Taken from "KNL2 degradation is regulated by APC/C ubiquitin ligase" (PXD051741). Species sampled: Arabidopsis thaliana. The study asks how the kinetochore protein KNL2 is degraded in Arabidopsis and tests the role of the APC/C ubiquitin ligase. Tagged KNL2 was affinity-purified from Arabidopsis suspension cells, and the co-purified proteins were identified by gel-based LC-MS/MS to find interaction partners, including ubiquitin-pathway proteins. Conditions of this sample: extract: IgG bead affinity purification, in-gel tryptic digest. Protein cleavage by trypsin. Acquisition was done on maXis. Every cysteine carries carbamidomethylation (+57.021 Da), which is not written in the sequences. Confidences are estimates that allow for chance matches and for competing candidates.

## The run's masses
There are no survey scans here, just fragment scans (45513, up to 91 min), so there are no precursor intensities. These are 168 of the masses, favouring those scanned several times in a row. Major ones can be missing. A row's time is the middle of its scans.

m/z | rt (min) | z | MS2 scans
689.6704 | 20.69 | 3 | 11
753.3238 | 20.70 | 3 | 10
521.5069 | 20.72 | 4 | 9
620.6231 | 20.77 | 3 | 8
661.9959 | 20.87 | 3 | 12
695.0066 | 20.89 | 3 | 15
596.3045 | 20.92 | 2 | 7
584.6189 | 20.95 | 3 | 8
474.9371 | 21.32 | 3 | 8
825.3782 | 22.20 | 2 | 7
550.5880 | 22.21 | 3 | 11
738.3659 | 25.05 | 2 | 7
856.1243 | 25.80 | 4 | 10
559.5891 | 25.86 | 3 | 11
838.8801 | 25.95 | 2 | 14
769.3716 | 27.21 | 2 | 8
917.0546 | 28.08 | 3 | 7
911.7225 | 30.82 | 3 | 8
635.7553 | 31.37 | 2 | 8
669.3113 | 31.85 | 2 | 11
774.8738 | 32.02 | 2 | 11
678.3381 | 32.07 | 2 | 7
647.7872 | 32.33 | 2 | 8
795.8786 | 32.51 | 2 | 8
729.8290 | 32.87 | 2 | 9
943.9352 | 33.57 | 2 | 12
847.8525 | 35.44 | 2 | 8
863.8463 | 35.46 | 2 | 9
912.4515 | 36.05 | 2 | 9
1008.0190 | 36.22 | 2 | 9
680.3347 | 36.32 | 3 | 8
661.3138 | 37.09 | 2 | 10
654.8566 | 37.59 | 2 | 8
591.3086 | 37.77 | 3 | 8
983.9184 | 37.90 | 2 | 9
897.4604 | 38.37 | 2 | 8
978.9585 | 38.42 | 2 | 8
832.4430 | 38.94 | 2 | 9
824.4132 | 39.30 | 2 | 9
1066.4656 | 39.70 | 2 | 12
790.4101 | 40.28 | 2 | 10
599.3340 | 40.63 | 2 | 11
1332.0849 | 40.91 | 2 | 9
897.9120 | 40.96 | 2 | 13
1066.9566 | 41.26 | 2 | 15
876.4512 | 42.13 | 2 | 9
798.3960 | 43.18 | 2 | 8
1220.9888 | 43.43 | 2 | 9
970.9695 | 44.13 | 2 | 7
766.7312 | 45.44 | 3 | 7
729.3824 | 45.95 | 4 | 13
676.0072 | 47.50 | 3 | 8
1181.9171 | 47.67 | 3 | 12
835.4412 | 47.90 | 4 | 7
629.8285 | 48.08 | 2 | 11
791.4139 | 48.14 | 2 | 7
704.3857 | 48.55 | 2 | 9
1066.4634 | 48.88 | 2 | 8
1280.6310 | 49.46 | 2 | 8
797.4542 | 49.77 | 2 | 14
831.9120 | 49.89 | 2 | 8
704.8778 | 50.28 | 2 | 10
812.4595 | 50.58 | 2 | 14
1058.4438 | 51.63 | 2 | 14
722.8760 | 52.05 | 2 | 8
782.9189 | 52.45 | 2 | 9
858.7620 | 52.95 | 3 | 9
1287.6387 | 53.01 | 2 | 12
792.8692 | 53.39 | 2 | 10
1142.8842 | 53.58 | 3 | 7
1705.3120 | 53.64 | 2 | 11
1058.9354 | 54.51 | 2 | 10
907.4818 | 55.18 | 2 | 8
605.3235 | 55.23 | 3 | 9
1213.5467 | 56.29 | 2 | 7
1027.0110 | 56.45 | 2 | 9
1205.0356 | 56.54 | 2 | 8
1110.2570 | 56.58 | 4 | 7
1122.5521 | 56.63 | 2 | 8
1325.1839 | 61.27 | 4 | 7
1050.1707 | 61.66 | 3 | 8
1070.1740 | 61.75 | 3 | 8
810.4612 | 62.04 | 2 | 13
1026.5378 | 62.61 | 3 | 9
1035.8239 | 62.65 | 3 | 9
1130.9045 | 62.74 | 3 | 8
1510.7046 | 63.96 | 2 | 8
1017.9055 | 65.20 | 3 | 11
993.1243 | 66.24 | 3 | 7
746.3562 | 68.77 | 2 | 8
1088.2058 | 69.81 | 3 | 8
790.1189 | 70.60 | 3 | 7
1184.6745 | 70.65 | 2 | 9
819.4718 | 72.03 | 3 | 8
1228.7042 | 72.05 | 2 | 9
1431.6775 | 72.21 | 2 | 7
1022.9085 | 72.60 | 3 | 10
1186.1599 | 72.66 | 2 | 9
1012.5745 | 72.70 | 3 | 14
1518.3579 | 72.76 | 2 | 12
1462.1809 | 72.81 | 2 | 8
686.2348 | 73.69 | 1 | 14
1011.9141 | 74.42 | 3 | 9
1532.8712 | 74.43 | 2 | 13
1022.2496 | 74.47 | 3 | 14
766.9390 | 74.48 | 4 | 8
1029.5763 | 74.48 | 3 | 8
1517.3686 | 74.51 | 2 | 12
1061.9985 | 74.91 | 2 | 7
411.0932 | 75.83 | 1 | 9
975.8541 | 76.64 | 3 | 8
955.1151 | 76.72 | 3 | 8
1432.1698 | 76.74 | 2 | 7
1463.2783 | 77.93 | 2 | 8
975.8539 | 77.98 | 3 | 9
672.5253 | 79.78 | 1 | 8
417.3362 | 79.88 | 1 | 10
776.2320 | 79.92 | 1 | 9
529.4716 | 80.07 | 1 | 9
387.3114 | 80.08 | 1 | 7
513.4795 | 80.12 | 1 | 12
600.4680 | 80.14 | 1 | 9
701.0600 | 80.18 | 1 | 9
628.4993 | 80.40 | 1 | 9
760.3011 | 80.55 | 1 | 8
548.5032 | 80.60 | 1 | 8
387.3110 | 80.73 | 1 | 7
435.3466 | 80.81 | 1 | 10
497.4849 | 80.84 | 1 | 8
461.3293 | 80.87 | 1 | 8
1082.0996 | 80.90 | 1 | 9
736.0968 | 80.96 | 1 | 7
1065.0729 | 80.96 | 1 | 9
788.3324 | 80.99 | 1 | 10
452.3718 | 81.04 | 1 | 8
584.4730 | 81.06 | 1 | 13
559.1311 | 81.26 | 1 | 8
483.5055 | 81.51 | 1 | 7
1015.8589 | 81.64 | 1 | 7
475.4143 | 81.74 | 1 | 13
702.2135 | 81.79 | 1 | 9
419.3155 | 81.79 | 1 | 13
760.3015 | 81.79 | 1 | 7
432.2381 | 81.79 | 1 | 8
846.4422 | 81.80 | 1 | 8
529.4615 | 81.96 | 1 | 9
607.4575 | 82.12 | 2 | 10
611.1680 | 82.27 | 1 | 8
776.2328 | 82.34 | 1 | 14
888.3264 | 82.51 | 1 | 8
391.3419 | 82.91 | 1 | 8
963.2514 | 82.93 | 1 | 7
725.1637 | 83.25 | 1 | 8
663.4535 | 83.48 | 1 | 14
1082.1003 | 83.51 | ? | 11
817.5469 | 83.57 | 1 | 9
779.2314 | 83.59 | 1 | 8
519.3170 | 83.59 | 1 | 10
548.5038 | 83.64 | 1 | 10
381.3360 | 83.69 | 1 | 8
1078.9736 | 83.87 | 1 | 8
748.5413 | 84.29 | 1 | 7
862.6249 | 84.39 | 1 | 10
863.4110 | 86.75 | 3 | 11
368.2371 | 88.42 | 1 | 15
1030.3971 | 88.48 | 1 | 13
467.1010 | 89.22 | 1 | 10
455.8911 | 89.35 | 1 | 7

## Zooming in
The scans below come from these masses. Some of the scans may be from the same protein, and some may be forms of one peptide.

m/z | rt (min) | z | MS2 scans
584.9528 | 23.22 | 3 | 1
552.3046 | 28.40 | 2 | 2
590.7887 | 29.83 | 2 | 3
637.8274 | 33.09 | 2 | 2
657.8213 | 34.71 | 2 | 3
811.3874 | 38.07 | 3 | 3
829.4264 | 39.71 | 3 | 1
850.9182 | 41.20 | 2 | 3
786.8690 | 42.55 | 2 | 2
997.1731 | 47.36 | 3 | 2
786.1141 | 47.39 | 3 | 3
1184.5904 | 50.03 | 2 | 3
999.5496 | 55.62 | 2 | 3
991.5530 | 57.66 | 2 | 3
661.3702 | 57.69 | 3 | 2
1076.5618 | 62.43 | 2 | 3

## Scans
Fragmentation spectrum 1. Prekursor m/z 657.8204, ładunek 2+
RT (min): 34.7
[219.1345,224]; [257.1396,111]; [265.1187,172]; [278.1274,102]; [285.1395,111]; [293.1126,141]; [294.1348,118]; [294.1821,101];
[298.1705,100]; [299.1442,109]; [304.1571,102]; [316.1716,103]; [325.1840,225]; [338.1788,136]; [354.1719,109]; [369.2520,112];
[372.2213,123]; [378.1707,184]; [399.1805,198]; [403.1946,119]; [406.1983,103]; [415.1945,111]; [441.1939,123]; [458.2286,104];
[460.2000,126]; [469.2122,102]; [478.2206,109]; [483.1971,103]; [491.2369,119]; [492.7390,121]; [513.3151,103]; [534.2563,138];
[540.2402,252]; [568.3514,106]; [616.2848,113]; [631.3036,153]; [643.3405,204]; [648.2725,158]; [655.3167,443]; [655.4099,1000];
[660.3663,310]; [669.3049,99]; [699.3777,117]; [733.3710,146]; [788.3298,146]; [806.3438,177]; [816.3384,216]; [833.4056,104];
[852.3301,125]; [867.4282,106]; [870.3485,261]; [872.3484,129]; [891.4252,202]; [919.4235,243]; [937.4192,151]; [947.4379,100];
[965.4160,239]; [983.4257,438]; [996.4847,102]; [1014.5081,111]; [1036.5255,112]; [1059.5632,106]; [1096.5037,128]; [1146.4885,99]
Assignments: {"y2": 219.13, "b9": 870.35, "b10": 983.43, "b11": 1096.50, "b7-CH4SO": 648.27, "b9-CH4SO": 806.34, "b9-H2O": 852.33, "b10-CH4SO": 919.42, "b10-H2O": 965.42}
First choice: GGPESM(ox)HASIISI
Confidence in the match: 55%
Alternatives: something unlisted (45%)
Source protein: DNA polymerase alpha subunit B (AXX17_At1g61580, A0A178W3X2), if the peptide is right

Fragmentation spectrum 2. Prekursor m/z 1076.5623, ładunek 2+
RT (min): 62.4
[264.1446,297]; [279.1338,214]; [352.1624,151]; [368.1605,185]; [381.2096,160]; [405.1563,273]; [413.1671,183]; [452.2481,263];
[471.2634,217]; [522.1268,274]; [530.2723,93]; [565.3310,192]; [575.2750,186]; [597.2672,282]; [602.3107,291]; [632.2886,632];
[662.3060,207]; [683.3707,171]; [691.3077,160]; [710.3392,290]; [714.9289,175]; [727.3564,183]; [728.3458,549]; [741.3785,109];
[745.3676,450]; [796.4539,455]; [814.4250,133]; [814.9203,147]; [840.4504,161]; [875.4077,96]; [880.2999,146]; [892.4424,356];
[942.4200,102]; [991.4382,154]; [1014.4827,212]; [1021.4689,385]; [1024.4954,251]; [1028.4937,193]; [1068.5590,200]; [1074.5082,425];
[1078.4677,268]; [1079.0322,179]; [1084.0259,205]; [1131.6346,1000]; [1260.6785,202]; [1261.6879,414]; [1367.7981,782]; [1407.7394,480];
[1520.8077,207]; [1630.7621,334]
Assignments: {"y3": 381.21, "y4": 452.25, "y5": 565.33, "y10": 1131.63, "y11": 1260.68, "y12": 1407.74, "y13": 1520.81, "b4": 405.16, "b6": 632.29, "b7": 745.37, "b8": 892.44, "b9": 1021.47, "b7-H2O": 727.36, "b7-NH3": 728.35, "b8-NH3": 875.41}
First choice: TTSDNLLFEPLNELLAYAK
Confidence in the match: 90%
Source protein: DNA polymerase alpha subunit B (AXX17_At1g61580, A0A178W3X2)

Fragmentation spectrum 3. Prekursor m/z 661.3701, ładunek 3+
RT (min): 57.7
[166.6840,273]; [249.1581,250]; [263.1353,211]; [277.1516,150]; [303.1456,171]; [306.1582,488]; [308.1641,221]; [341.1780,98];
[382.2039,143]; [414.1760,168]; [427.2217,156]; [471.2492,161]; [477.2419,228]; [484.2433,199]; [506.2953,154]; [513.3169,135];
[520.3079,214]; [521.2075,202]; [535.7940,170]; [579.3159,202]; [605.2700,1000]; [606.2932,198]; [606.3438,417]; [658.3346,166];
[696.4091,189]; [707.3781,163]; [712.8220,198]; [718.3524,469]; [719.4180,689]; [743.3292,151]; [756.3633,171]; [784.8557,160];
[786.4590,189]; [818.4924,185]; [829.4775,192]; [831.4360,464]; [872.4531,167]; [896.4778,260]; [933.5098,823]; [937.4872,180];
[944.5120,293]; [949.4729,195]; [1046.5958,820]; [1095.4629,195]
Assignments: {"y2": 306.16, "y5": 605.27, "y6": 718.35, "y7": 831.44, "y8": 944.51}
First choice: ALQISSIPDILLLPSDMR
Confidence in the match: 90%
Source protein: DNA polymerase alpha subunit B (AXX17_At1g61580, A0A178W3X2)

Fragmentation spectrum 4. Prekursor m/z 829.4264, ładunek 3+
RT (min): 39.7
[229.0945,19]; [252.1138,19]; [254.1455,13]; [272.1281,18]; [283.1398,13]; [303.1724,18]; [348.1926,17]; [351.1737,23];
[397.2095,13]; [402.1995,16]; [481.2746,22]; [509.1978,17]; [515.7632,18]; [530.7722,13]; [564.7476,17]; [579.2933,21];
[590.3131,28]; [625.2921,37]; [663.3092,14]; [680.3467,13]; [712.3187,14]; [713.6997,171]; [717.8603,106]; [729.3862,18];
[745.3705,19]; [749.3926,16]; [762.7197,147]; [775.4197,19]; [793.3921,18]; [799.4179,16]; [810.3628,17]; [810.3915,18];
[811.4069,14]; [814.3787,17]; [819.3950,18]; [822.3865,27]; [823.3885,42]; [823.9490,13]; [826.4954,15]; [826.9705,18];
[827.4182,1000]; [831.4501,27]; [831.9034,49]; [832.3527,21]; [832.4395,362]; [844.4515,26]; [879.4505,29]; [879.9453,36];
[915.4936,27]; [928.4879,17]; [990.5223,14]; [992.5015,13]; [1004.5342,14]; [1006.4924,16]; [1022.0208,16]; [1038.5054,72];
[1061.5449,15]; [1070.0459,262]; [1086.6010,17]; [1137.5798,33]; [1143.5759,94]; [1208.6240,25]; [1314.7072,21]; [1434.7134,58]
Assignments: {"y10^2": 530.77, "y13^2": 680.35, "y17^2": 879.45, "y21^2": 1070.05, "y21^3": 713.70, "y22^2": 1143.58, "y22^3": 762.72, "b3": 348.19, "b7": 729.39, "y11-NH3^2": 579.29, "y21-NH3^2": 1061.54, "y17^2+i": 879.95}
First choice: SIFPGQVVGIEGQNPSGHYLTASK
Confidence in the match: 60%
Alternatives: something unlisted (40%)
Source protein: DNA polymerase alpha subunit B (AXX17_At1g61580, A0A178W3X2), if the peptide is right

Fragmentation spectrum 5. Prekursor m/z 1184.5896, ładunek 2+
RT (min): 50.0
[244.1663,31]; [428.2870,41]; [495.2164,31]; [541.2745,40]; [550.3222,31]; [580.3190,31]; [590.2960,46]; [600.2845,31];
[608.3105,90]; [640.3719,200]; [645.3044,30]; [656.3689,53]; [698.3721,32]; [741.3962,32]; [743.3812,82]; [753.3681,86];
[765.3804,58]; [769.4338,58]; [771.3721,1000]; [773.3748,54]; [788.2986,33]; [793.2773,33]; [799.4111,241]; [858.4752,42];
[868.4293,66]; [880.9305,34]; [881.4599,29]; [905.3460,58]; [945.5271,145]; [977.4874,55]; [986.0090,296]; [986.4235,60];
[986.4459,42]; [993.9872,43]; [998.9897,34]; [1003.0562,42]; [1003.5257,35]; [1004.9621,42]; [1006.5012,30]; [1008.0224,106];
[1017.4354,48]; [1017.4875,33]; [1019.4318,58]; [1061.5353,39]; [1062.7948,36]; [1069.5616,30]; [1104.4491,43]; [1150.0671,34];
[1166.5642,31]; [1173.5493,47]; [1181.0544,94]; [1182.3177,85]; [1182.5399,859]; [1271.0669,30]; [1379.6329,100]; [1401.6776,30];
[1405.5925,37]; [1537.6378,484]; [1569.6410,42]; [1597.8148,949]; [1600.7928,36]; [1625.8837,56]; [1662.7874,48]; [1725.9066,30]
Assignments: {"y2": 244.17, "y4": 428.29, "y9": 977.49, "y15": 1597.81, "y15^2": 799.41, "y16^2": 880.93, "y18^2": 986.01, "b5": 608.31, "b6": 771.37, "b7": 868.43, "b5-H2O": 590.30, "b6-H2O": 753.37, "b10-H2O": 1173.55, "a6": 743.38}
First choice: SFYPLYPPPESLPYDSSLAPK
Confidence in the match: 90%
Source protein: DNA polymerase alpha subunit B (AXX17_At1g61580, A0A178W3X2)

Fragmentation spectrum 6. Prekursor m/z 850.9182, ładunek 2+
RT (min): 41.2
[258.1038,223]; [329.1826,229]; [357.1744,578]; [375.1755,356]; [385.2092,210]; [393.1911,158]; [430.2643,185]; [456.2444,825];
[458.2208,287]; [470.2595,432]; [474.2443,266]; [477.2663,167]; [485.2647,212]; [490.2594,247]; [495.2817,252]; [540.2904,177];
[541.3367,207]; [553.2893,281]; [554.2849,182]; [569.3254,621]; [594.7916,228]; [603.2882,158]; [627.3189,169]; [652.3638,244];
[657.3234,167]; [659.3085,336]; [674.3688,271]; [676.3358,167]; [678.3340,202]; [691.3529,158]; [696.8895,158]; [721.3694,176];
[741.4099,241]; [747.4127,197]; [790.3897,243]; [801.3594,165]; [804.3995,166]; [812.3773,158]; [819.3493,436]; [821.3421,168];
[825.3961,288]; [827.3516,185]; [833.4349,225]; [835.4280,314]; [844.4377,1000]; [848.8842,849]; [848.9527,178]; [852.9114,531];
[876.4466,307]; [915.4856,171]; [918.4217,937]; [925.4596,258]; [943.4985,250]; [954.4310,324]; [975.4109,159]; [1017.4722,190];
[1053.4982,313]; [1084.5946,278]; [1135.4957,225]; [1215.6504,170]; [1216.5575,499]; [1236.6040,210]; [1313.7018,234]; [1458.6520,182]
Assignments: {"y4": 490.26, "y6": 678.33, "y7": 825.40, "y8": 954.43, "y9": 1053.50, "y10": 1216.56, "b4": 485.26, "b6": 747.41, "b7": 876.45}
First choice: KLQDYVEFMGSEVR
Confidence in the match: 90%
Source protein: DNA polymerase alpha subunit B (AXX17_At1g61580, A0A178W3X2)

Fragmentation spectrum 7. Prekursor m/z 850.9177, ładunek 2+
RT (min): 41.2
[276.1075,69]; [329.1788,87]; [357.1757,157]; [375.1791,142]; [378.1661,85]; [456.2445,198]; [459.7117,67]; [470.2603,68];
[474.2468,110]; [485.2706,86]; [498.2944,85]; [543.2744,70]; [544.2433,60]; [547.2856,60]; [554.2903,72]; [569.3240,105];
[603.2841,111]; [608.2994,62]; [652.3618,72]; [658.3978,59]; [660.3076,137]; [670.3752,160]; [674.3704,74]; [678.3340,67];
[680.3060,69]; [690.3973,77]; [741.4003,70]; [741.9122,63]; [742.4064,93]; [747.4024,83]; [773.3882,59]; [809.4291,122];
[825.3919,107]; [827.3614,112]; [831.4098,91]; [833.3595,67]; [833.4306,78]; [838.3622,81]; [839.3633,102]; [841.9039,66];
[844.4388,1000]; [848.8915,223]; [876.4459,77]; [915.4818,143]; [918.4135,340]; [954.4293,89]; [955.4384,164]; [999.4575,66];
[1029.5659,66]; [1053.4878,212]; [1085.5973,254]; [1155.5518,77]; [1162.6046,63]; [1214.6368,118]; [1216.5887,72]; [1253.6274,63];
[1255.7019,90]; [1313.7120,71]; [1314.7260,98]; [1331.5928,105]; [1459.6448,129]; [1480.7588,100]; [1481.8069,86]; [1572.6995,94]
Same precursor as scan 6 and at about the same time. Recurring here: that scan's b4, b6, b7, y6, y7, y8 and y9.
Assignments: {"y5": 547.29, "y6": 678.33, "y7": 825.39, "y8": 954.43, "y9": 1053.49, "y10": 1216.59, "y11": 1331.59, "y12": 1459.64, "b4": 485.27, "b6": 747.40, "b7": 876.45, "y6-H2O": 660.31, "p-H2O^2": 841.90}
First choice: KLQDYVEFMGSEVR
Confidence in the match: 99%
Source protein: DNA polymerase alpha subunit B (AXX17_At1g61580, A0A178W3X2)

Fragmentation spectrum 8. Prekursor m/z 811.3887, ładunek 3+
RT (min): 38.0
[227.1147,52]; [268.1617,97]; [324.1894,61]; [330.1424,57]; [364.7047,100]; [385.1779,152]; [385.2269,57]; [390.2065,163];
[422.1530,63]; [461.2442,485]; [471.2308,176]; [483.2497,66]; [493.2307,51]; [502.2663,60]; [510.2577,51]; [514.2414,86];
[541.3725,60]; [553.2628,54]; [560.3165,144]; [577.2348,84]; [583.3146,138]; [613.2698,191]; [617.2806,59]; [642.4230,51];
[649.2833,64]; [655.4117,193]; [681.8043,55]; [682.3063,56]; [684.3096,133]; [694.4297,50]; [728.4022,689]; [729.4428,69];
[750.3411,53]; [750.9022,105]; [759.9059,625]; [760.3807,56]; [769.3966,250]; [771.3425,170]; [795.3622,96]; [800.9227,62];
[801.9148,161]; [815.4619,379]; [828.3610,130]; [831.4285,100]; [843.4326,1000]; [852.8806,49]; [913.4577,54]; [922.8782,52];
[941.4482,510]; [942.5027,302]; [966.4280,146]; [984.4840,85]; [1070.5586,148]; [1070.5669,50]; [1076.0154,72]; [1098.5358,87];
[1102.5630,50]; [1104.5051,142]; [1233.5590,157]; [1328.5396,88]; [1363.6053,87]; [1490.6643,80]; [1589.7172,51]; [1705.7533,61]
Assignments: {"y3": 390.21, "y4": 461.24, "y5": 560.32, "y7": 728.40, "y7^2": 364.70, "y8": 843.43, "y9": 942.50, "y10": 1070.56, "b6": 613.27, "b7": 684.31, "b8": 771.34, "b9": 828.36, "b10": 941.45, "b10^2": 471.23, "b11": 1104.51, "b12": 1233.56, "b12^2": 617.28, "b13^2": 681.80, "b14": 1490.66, "b15": 1589.72, "b15^2": 795.36, "b16^2": 852.88, "a10": 913.46, "int YEE": 422.15, "b13^2+i": 682.31}
First choice: HADAFAASGLYEEQVDPAVASQR
Confidence in the match: 99%
Source protein: DNA polymerase alpha subunit B (AXX17_At1g61580, A0A178W3X2)

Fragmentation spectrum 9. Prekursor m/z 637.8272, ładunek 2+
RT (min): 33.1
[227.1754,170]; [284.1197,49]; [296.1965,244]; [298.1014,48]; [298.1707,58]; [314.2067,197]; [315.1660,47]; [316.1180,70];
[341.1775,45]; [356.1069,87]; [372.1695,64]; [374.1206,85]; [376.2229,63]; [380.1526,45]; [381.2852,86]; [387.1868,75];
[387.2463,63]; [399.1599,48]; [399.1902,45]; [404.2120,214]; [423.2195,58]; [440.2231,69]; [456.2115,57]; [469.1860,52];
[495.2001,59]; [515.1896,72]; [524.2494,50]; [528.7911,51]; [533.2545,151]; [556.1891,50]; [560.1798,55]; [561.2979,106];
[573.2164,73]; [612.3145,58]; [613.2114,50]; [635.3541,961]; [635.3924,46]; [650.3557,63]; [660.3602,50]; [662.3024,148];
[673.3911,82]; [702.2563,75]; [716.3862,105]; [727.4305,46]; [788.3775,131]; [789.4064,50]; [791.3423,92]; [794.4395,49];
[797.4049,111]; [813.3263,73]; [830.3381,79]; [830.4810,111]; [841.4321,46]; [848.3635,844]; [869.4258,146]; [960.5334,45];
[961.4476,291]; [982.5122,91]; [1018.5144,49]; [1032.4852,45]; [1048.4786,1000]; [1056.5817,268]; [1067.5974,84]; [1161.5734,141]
Assignments: {"y4": 404.21, "y5": 533.25, "y6": 662.30, "y7": 791.34, "y8": 848.36, "y9": 961.45, "y10": 1048.48, "y11": 1161.57, "b2": 227.18, "b3": 314.21, "y4-NH3": 387.19, "b3-H2O": 296.20, "int EED-H2O": 356.11, "int EED": 374.12}
First choice: ILSLGEEEDAAK
Confidence in the match: 99%
Source protein: DNA polymerase alpha subunit B (AXX17_At1g61580, A0A178W3X2)

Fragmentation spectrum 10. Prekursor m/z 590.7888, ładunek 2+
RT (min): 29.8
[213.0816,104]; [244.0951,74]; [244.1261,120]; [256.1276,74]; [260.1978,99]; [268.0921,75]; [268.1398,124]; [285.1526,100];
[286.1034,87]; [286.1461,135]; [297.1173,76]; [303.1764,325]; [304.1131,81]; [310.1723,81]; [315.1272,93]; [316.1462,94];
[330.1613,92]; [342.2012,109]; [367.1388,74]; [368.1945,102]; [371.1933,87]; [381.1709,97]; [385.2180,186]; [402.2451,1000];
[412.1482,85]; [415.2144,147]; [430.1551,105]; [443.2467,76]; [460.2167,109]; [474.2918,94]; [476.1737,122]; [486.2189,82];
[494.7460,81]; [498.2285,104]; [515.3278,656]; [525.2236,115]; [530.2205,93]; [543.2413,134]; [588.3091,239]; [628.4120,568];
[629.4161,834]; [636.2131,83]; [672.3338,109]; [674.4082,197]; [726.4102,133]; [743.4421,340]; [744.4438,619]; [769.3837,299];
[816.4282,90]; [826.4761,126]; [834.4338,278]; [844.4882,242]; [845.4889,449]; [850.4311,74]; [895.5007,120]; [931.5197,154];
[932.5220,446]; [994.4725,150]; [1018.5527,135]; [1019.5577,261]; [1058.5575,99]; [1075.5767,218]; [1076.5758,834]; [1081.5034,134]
Assignments: {"y2": 260.20, "y4": 474.29, "y6": 674.41, "y7": 834.43, "y8": 994.47, "y9": 1081.50, "y7-H2O": 816.43}
First choice: VSCCTVDVLK
Confidence in the match: 90%
Source protein: DNA polymerase alpha subunit B (AXX17_At1g61580, A0A178W3X2)

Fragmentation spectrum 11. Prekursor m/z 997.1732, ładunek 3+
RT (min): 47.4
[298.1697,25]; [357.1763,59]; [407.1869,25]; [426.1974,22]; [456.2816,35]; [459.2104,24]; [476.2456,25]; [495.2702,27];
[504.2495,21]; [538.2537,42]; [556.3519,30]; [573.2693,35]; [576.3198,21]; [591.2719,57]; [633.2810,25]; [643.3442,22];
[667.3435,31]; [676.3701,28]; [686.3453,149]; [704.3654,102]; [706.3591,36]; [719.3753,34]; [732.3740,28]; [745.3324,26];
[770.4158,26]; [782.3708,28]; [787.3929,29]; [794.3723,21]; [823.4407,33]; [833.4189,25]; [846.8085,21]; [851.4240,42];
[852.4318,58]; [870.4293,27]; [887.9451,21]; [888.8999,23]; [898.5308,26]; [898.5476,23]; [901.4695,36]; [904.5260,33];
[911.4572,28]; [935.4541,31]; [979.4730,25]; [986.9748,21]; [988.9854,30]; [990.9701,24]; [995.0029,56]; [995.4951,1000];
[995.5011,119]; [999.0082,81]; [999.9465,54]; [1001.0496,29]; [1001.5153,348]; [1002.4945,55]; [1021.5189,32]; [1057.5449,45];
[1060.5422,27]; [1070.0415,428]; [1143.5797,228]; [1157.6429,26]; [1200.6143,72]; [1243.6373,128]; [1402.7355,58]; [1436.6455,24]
Assignments: {"y10": 1060.54, "y20^2": 1021.52, "y21^2": 1070.04, "y22^2": 1143.58, "y24^2": 1243.64, "b3": 357.18, "b4": 504.25, "b5": 591.27, "b6": 704.37, "b7": 851.42, "y17-H2O^2": 870.43, "b5-H2O": 573.27, "b6-H2O": 686.35, "b7-H2O": 833.42, "a6": 676.37, "a7": 823.44}
First choice: LDQFSIFPGQVVGIEGQNPSGHYLTASK
Confidence in the match: 90%
Source protein: DNA polymerase alpha subunit B (AXX17_At1g61580, A0A178W3X2)

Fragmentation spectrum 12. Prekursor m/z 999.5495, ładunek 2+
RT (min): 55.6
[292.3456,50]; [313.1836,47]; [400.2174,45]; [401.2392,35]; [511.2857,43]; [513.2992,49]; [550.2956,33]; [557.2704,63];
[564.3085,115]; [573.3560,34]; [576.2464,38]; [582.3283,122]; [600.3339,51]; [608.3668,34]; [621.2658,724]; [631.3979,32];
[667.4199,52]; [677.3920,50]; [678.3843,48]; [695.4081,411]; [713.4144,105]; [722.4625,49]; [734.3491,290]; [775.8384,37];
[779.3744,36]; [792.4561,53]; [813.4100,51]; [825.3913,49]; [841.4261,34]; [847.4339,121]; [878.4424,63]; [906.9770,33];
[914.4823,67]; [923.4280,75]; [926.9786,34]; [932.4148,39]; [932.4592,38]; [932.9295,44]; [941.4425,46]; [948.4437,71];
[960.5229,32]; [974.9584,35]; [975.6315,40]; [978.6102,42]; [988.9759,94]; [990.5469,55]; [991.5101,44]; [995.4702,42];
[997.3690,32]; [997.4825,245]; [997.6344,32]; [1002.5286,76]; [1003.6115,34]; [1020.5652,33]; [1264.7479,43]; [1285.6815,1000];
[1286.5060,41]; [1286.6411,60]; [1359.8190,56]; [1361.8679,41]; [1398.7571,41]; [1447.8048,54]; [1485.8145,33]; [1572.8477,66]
Relative to scan 3, this peptide measures about 16.00 Da heavier. Shifted by that mass: scan 3's y5 to 621.27, y6 to 734.35, y7 to 847.43, y8 to 960.52.
Assignments: {"y5": 621.27, "y6": 734.35, "y7": 847.43, "y8": 960.52, "y11": 1285.68, "y12": 1398.76, "y13": 1485.81, "y14": 1572.85, "b3": 313.18, "b5": 513.30, "b6": 600.33, "b7": 713.41, "b12": 1264.75, "y5-CH4SO": 557.27, "b6-H2O": 582.33, "b7-H2O": 695.41, "b8-H2O": 792.46, "b10-H2O": 1020.57, "b13-H2O": 1359.82, "p-H2O^2": 990.55, "int ISSI": 401.24}
First choice: ALQISSIPDILLLPSDM(ox)R
Confidence in the match: 99%
Source protein: DNA polymerase alpha subunit B (AXX17_At1g61580, A0A178W3X2)

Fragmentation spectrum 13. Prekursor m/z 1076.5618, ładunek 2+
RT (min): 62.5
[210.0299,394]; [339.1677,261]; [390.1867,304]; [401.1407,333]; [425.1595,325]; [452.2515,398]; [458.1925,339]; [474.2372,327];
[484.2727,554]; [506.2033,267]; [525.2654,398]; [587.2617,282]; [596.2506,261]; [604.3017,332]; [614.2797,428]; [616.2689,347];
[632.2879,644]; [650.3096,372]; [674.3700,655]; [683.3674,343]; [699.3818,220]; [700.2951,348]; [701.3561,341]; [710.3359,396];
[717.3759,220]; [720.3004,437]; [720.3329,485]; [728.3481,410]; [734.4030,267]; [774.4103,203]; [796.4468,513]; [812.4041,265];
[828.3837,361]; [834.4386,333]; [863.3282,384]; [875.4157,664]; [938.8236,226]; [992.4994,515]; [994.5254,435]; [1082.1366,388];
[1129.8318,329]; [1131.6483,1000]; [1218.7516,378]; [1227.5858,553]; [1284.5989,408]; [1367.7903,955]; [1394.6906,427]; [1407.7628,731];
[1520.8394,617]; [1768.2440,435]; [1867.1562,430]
Same precursor as scan 2 and at about the same time. Shared peaks include that scan's b6, y4, y10, y12 and y13.
Assignments: {"y4": 452.25, "y10": 1131.65, "y12": 1407.76, "y13": 1520.84, "b6": 632.29, "b6-H2O": 614.28, "b7-NH3": 728.35, "b8-NH3": 875.42}
First choice: TTSDNLLFEPLNELLAYAK
Confidence in the match: 60%
Alternatives: something unlisted (40%)
Source protein: DNA polymerase alpha subunit B (AXX17_At1g61580, A0A178W3X2), if the peptide is right

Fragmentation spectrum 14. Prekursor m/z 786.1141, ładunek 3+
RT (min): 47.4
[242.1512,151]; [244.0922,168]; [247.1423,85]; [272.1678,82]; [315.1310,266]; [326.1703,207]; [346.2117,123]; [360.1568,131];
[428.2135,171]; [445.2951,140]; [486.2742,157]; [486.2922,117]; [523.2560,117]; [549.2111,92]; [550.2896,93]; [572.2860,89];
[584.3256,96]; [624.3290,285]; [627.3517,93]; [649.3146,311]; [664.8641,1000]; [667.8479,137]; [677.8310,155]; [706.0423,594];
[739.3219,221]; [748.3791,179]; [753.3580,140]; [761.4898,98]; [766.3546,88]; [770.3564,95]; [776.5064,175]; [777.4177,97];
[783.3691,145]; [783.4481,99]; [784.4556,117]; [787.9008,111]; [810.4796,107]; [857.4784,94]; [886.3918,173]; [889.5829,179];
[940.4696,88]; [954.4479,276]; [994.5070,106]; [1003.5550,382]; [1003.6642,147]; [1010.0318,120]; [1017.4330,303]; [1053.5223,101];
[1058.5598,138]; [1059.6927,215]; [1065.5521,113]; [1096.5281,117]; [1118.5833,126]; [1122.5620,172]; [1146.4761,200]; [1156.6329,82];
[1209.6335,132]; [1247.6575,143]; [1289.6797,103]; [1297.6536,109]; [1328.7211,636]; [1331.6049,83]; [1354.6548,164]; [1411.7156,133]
Assignments: {"y4": 486.29, "y8": 954.45, "y9": 1053.52, "y11": 1297.65, "y11^2": 649.31, "y12": 1354.65, "y12^2": 677.83, "b7": 776.51, "b8": 889.58, "b8^2": 445.30, "b10": 1059.69}
First choice: KPPQLLVLLGPFVDSEHPEIK
Confidence in the match: 90%
Source protein: DNA polymerase alpha subunit B (AXX17_At1g61580, A0A178W3X2)

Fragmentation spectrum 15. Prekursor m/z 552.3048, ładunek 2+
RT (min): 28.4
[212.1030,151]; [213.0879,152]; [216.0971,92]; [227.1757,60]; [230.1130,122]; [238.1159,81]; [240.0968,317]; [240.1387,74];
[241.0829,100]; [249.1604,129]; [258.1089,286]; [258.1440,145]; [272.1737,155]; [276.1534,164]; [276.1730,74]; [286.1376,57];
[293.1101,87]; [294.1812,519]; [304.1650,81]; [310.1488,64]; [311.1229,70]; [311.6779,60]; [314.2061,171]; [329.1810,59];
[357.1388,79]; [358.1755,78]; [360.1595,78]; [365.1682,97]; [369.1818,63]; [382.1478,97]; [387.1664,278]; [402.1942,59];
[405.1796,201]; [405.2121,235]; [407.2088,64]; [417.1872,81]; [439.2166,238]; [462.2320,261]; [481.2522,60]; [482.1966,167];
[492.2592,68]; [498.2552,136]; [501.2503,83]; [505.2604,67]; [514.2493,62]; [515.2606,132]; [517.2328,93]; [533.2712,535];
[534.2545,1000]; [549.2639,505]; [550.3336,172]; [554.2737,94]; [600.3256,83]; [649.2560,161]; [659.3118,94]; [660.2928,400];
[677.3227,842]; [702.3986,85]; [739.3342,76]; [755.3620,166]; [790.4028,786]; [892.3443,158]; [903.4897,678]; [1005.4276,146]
Assignments: {"y2": 304.17, "y4": 462.23, "y5": 549.26, "y6": 677.32, "y7": 790.40, "y8": 903.49, "b3": 314.21, "y3-NH3": 358.18, "y6-H2O": 659.31, "y6-NH3": 660.29, "int LQS": 329.18}
First choice: SILLQSSAER
Confidence in the match: 99%
Source protein: DNA polymerase alpha subunit B (AXX17_At1g61580, A0A178W3X2)

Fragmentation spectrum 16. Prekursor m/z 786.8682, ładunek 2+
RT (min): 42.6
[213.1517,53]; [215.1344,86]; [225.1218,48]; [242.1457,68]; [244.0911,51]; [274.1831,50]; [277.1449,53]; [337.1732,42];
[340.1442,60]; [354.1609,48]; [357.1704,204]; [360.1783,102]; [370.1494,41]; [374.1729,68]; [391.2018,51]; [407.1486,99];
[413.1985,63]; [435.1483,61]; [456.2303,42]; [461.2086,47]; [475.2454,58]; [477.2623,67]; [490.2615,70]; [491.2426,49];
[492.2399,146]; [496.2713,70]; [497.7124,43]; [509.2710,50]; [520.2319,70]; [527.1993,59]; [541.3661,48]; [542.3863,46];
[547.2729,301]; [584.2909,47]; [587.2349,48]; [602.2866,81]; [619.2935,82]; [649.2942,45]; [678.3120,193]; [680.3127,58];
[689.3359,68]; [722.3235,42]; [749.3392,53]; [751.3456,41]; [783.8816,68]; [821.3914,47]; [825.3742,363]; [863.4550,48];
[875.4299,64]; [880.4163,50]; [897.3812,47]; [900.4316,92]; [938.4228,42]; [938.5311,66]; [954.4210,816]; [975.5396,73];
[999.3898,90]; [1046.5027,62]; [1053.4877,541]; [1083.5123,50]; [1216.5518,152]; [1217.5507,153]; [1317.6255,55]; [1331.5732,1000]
Relative to scan 7, this peptide measures about 128.10 Da lighter. Shared peaks include scan 7's y5, y7, y8, y9 and y11. Moved by the same mass: that scan's b4 to 357.17 (b3 here), b6 to 619.29 (b5 here).
Assignments: {"y2": 274.18, "y4": 490.26, "y5": 547.27, "y6": 678.31, "y7": 825.37, "y7^2": 413.20, "y8": 954.42, "y9": 1053.49, "y10": 1216.55, "y11": 1331.57, "b2": 242.15, "b3": 357.17, "b4": 520.23, "b5": 619.29, "b2-NH3": 225.12, "b3-NH3": 340.14, "a4": 492.24, "int QD": 244.09, "int QDY": 407.15, "y10+i": 1217.55}
First choice: LQDYVEFMGSEVR
Confidence in the match: 99%
Source protein: DNA polymerase alpha subunit B (AXX17_At1g61580, A0A178W3X2)

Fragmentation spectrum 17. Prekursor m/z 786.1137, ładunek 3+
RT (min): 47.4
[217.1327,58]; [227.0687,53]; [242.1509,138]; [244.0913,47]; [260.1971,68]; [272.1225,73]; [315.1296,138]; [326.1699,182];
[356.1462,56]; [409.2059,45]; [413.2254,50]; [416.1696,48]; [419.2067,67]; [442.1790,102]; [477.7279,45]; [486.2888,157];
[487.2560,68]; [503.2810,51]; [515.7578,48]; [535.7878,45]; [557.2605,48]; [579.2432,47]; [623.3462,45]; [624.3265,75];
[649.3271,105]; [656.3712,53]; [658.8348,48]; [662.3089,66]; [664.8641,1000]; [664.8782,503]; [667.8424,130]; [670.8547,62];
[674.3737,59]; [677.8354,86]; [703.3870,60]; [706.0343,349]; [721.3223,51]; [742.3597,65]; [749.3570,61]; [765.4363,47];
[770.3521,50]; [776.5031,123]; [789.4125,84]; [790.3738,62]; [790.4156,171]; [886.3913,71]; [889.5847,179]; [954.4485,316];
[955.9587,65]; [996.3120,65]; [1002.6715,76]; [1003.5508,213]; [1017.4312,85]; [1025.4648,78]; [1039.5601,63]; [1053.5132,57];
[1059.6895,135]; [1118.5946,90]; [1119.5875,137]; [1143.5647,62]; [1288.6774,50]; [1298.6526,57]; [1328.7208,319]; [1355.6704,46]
Same precursor as scan 14 and at about the same time. Shared peaks include that scan's b7, b8, b10, y4, y8, y9, y11^2 and y12^2.
Assignments: {"y2": 260.20, "y4": 486.29, "y5": 623.35, "y8": 954.45, "y8^2": 477.73, "y9": 1053.51, "y11^2": 649.33, "y12^2": 677.84, "b7": 776.50, "b8": 889.58, "b9": 1002.67, "b10": 1059.69, "b4-H2O^2": 217.13}
First choice: KPPQLLVLLGPFVDSEHPEIK
Confidence in the match: 90%
Source protein: DNA polymerase alpha subunit B (AXX17_At1g61580, A0A178W3X2)

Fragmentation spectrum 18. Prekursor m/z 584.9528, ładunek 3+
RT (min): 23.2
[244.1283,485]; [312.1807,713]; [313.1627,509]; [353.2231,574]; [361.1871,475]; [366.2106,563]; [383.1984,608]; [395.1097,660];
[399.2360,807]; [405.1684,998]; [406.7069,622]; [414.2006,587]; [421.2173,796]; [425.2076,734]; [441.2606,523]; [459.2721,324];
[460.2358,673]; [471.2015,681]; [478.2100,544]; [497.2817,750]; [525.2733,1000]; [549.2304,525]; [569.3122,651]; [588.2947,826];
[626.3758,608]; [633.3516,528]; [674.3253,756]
Assignments: -
First choice: no confident match

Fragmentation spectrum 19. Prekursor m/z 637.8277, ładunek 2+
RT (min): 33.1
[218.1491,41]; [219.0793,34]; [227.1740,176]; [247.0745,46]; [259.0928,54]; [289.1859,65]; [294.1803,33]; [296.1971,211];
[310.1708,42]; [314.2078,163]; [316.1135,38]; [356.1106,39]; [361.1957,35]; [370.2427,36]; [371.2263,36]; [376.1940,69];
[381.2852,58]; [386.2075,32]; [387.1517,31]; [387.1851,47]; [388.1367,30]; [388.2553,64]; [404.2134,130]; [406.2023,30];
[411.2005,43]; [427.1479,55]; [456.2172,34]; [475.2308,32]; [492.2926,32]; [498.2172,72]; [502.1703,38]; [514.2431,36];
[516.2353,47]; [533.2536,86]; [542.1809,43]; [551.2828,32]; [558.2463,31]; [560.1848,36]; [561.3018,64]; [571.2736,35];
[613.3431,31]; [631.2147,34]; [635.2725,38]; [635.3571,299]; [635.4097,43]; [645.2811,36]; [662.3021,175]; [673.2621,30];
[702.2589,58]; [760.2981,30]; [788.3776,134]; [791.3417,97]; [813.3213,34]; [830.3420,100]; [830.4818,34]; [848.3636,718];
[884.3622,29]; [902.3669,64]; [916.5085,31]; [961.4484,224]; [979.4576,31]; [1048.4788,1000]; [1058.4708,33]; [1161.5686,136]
Same precursor as scan 9 and at about the same time. Shared peaks include scan 9's y4, y5, y6, y7, y8, y9, y10 and y11.
Assignments: {"y2": 218.15, "y3": 289.19, "y4": 404.21, "y5": 533.25, "y6": 662.30, "y7": 791.34, "y8": 848.36, "y9": 961.45, "y10": 1048.48, "y11": 1161.57, "b2": 227.17, "b3": 314.21, "y4-H2O": 386.21, "y4-NH3": 387.19, "y5-NH3": 516.24, "y6-NH3": 645.28, "y8-H2O": 830.34, "b3-H2O": 296.20, "int EE": 259.09, "int GEE": 316.11, "int LSLG": 371.23, "int EDAA": 387.15, "int EEE": 388.14}
First choice: ILSLGEEEDAAK
Confidence in the match: 99%
Source protein: DNA polymerase alpha subunit B (AXX17_At1g61580, A0A178W3X2)

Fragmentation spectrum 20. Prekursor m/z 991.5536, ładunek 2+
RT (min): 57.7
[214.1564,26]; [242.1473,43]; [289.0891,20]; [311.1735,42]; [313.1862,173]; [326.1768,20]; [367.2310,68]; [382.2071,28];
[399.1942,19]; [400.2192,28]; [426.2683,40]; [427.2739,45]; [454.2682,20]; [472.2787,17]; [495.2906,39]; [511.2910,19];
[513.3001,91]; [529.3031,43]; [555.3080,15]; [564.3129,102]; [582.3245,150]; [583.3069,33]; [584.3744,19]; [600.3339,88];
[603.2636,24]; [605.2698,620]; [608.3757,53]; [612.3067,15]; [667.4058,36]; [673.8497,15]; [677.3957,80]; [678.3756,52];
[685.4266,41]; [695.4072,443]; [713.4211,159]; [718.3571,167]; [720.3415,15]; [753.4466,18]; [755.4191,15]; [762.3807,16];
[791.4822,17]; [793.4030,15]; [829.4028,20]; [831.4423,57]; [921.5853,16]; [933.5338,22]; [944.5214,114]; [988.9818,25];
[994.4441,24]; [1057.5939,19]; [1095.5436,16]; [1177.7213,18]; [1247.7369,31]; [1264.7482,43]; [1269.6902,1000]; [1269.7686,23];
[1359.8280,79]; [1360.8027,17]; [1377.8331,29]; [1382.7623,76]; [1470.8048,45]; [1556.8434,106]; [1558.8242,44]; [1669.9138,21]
The same neutral mass as scan 3, in a different charge state and at about the same time. Shared peaks include that scan's y5, y6, y7 and y8.
Assignments: {"y5": 605.27, "y6": 718.36, "y7": 831.44, "y8": 944.52, "y9": 1057.59, "y9^2": 529.30, "y11": 1269.69, "y12": 1382.76, "y14": 1556.84, "y15": 1669.91, "b3": 313.19, "b4": 426.27, "b5": 513.30, "b6": 600.33, "b7": 713.42, "b12": 1264.75, "b13": 1377.83, "b5-H2O": 495.29, "b6-H2O": 582.32, "b6-NH3": 583.31, "b7-H2O": 695.41, "b12-NH3": 1247.74, "b13-H2O": 1359.83, "b13-NH3": 1360.80, "a7": 685.43, "int LQ-CO": 214.16, "int LQ": 242.15}
First choice: ALQISSIPDILLLPSDMR
Confidence in the match: 99%
Source protein: DNA polymerase alpha subunit B (AXX17_At1g61580, A0A178W3X2)

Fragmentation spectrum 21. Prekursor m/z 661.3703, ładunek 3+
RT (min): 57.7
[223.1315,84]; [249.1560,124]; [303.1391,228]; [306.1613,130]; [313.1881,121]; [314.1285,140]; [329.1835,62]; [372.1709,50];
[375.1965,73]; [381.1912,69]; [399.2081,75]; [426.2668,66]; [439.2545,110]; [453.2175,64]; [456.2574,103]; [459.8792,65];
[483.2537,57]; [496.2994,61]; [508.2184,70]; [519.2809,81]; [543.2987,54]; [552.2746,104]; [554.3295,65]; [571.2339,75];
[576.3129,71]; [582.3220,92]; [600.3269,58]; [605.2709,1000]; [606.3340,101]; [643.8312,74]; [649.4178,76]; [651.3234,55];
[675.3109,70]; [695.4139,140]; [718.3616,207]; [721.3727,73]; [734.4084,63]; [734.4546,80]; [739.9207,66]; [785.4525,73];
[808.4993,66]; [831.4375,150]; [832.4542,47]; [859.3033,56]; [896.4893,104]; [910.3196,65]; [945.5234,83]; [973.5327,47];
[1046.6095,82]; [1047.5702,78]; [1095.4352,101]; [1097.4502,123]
The same precursor as scan 3 and at about the same time. Shared peaks include that scan's y2, y5, y6 and y7.
Assignments: {"y2": 306.16, "y4": 508.22, "y5": 605.27, "y5^2": 303.14, "y6": 718.36, "y7": 831.44, "b3": 313.19, "b4": 426.27, "b6": 600.33, "b6-H2O": 582.32, "b7-H2O": 695.41, "int QIS": 329.18, "int IPDI": 439.25}
First choice: ALQISSIPDILLLPSDMR
Confidence in the match: 90%
Source protein: DNA polymerase alpha subunit B (AXX17_At1g61580, A0A178W3X2)

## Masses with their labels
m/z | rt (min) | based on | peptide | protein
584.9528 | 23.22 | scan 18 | unknown | -
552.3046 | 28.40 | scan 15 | SILLQSSAER | DNA polymerase alpha subunit B (A0A178W3X2)
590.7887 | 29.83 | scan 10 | VSCCTVDVLK | DNA polymerase alpha subunit B (A0A178W3X2)
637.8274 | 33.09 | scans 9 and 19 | ILSLGEEEDAAK | DNA polymerase alpha subunit B (A0A178W3X2)
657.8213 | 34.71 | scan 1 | GGPESM(ox)HASIISI (uncertain) | DNA polymerase alpha subunit B (A0A178W3X2), if the peptide is right
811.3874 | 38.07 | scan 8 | HADAFAASGLYEEQVDPAVASQR | DNA polymerase alpha subunit B (A0A178W3X2)
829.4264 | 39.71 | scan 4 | SIFPGQVVGIEGQNPSGHYLTASK (uncertain) | DNA polymerase alpha subunit B (A0A178W3X2), if the peptide is right
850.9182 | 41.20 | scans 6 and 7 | KLQDYVEFMGSEVR | DNA polymerase alpha subunit B (A0A178W3X2)
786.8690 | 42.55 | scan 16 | LQDYVEFMGSEVR | DNA polymerase alpha subunit B (A0A178W3X2)
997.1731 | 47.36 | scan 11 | LDQFSIFPGQVVGIEGQNPSGHYLTASK | DNA polymerase alpha subunit B (A0A178W3X2)
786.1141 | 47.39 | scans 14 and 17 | KPPQLLVLLGPFVDSEHPEIK | DNA polymerase alpha subunit B (A0A178W3X2)
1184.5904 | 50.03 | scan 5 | SFYPLYPPPESLPYDSSLAPK | DNA polymerase alpha subunit B (A0A178W3X2)
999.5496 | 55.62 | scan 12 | ALQISSIPDILLLPSDM(ox)R | DNA polymerase alpha subunit B (A0A178W3X2)
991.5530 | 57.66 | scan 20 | ALQISSIPDILLLPSDMR | DNA polymerase alpha subunit B (A0A178W3X2)
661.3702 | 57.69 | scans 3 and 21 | ALQISSIPDILLLPSDMR | DNA polymerase alpha subunit B (A0A178W3X2)
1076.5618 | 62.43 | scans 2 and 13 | TTSDNLLFEPLNELLAYAK | DNA polymerase alpha subunit B (A0A178W3X2)

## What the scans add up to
- Scans 2, 3, 5, 6, 7, 8, 9, 10, 11, 12, 14, 15, 16, 17, 19, 20 and 21: 11 peptides of DNA polymerase alpha subunit B (AXX17_At1g61580, A0A178W3X2). These scans cover residues 228-250, 270-279, 292-319, 369-387, 389-409, 428-441, 489-498, 529-567 and 572-583 of its 620 residues. Scans 1, 4 and 13 may belong here too.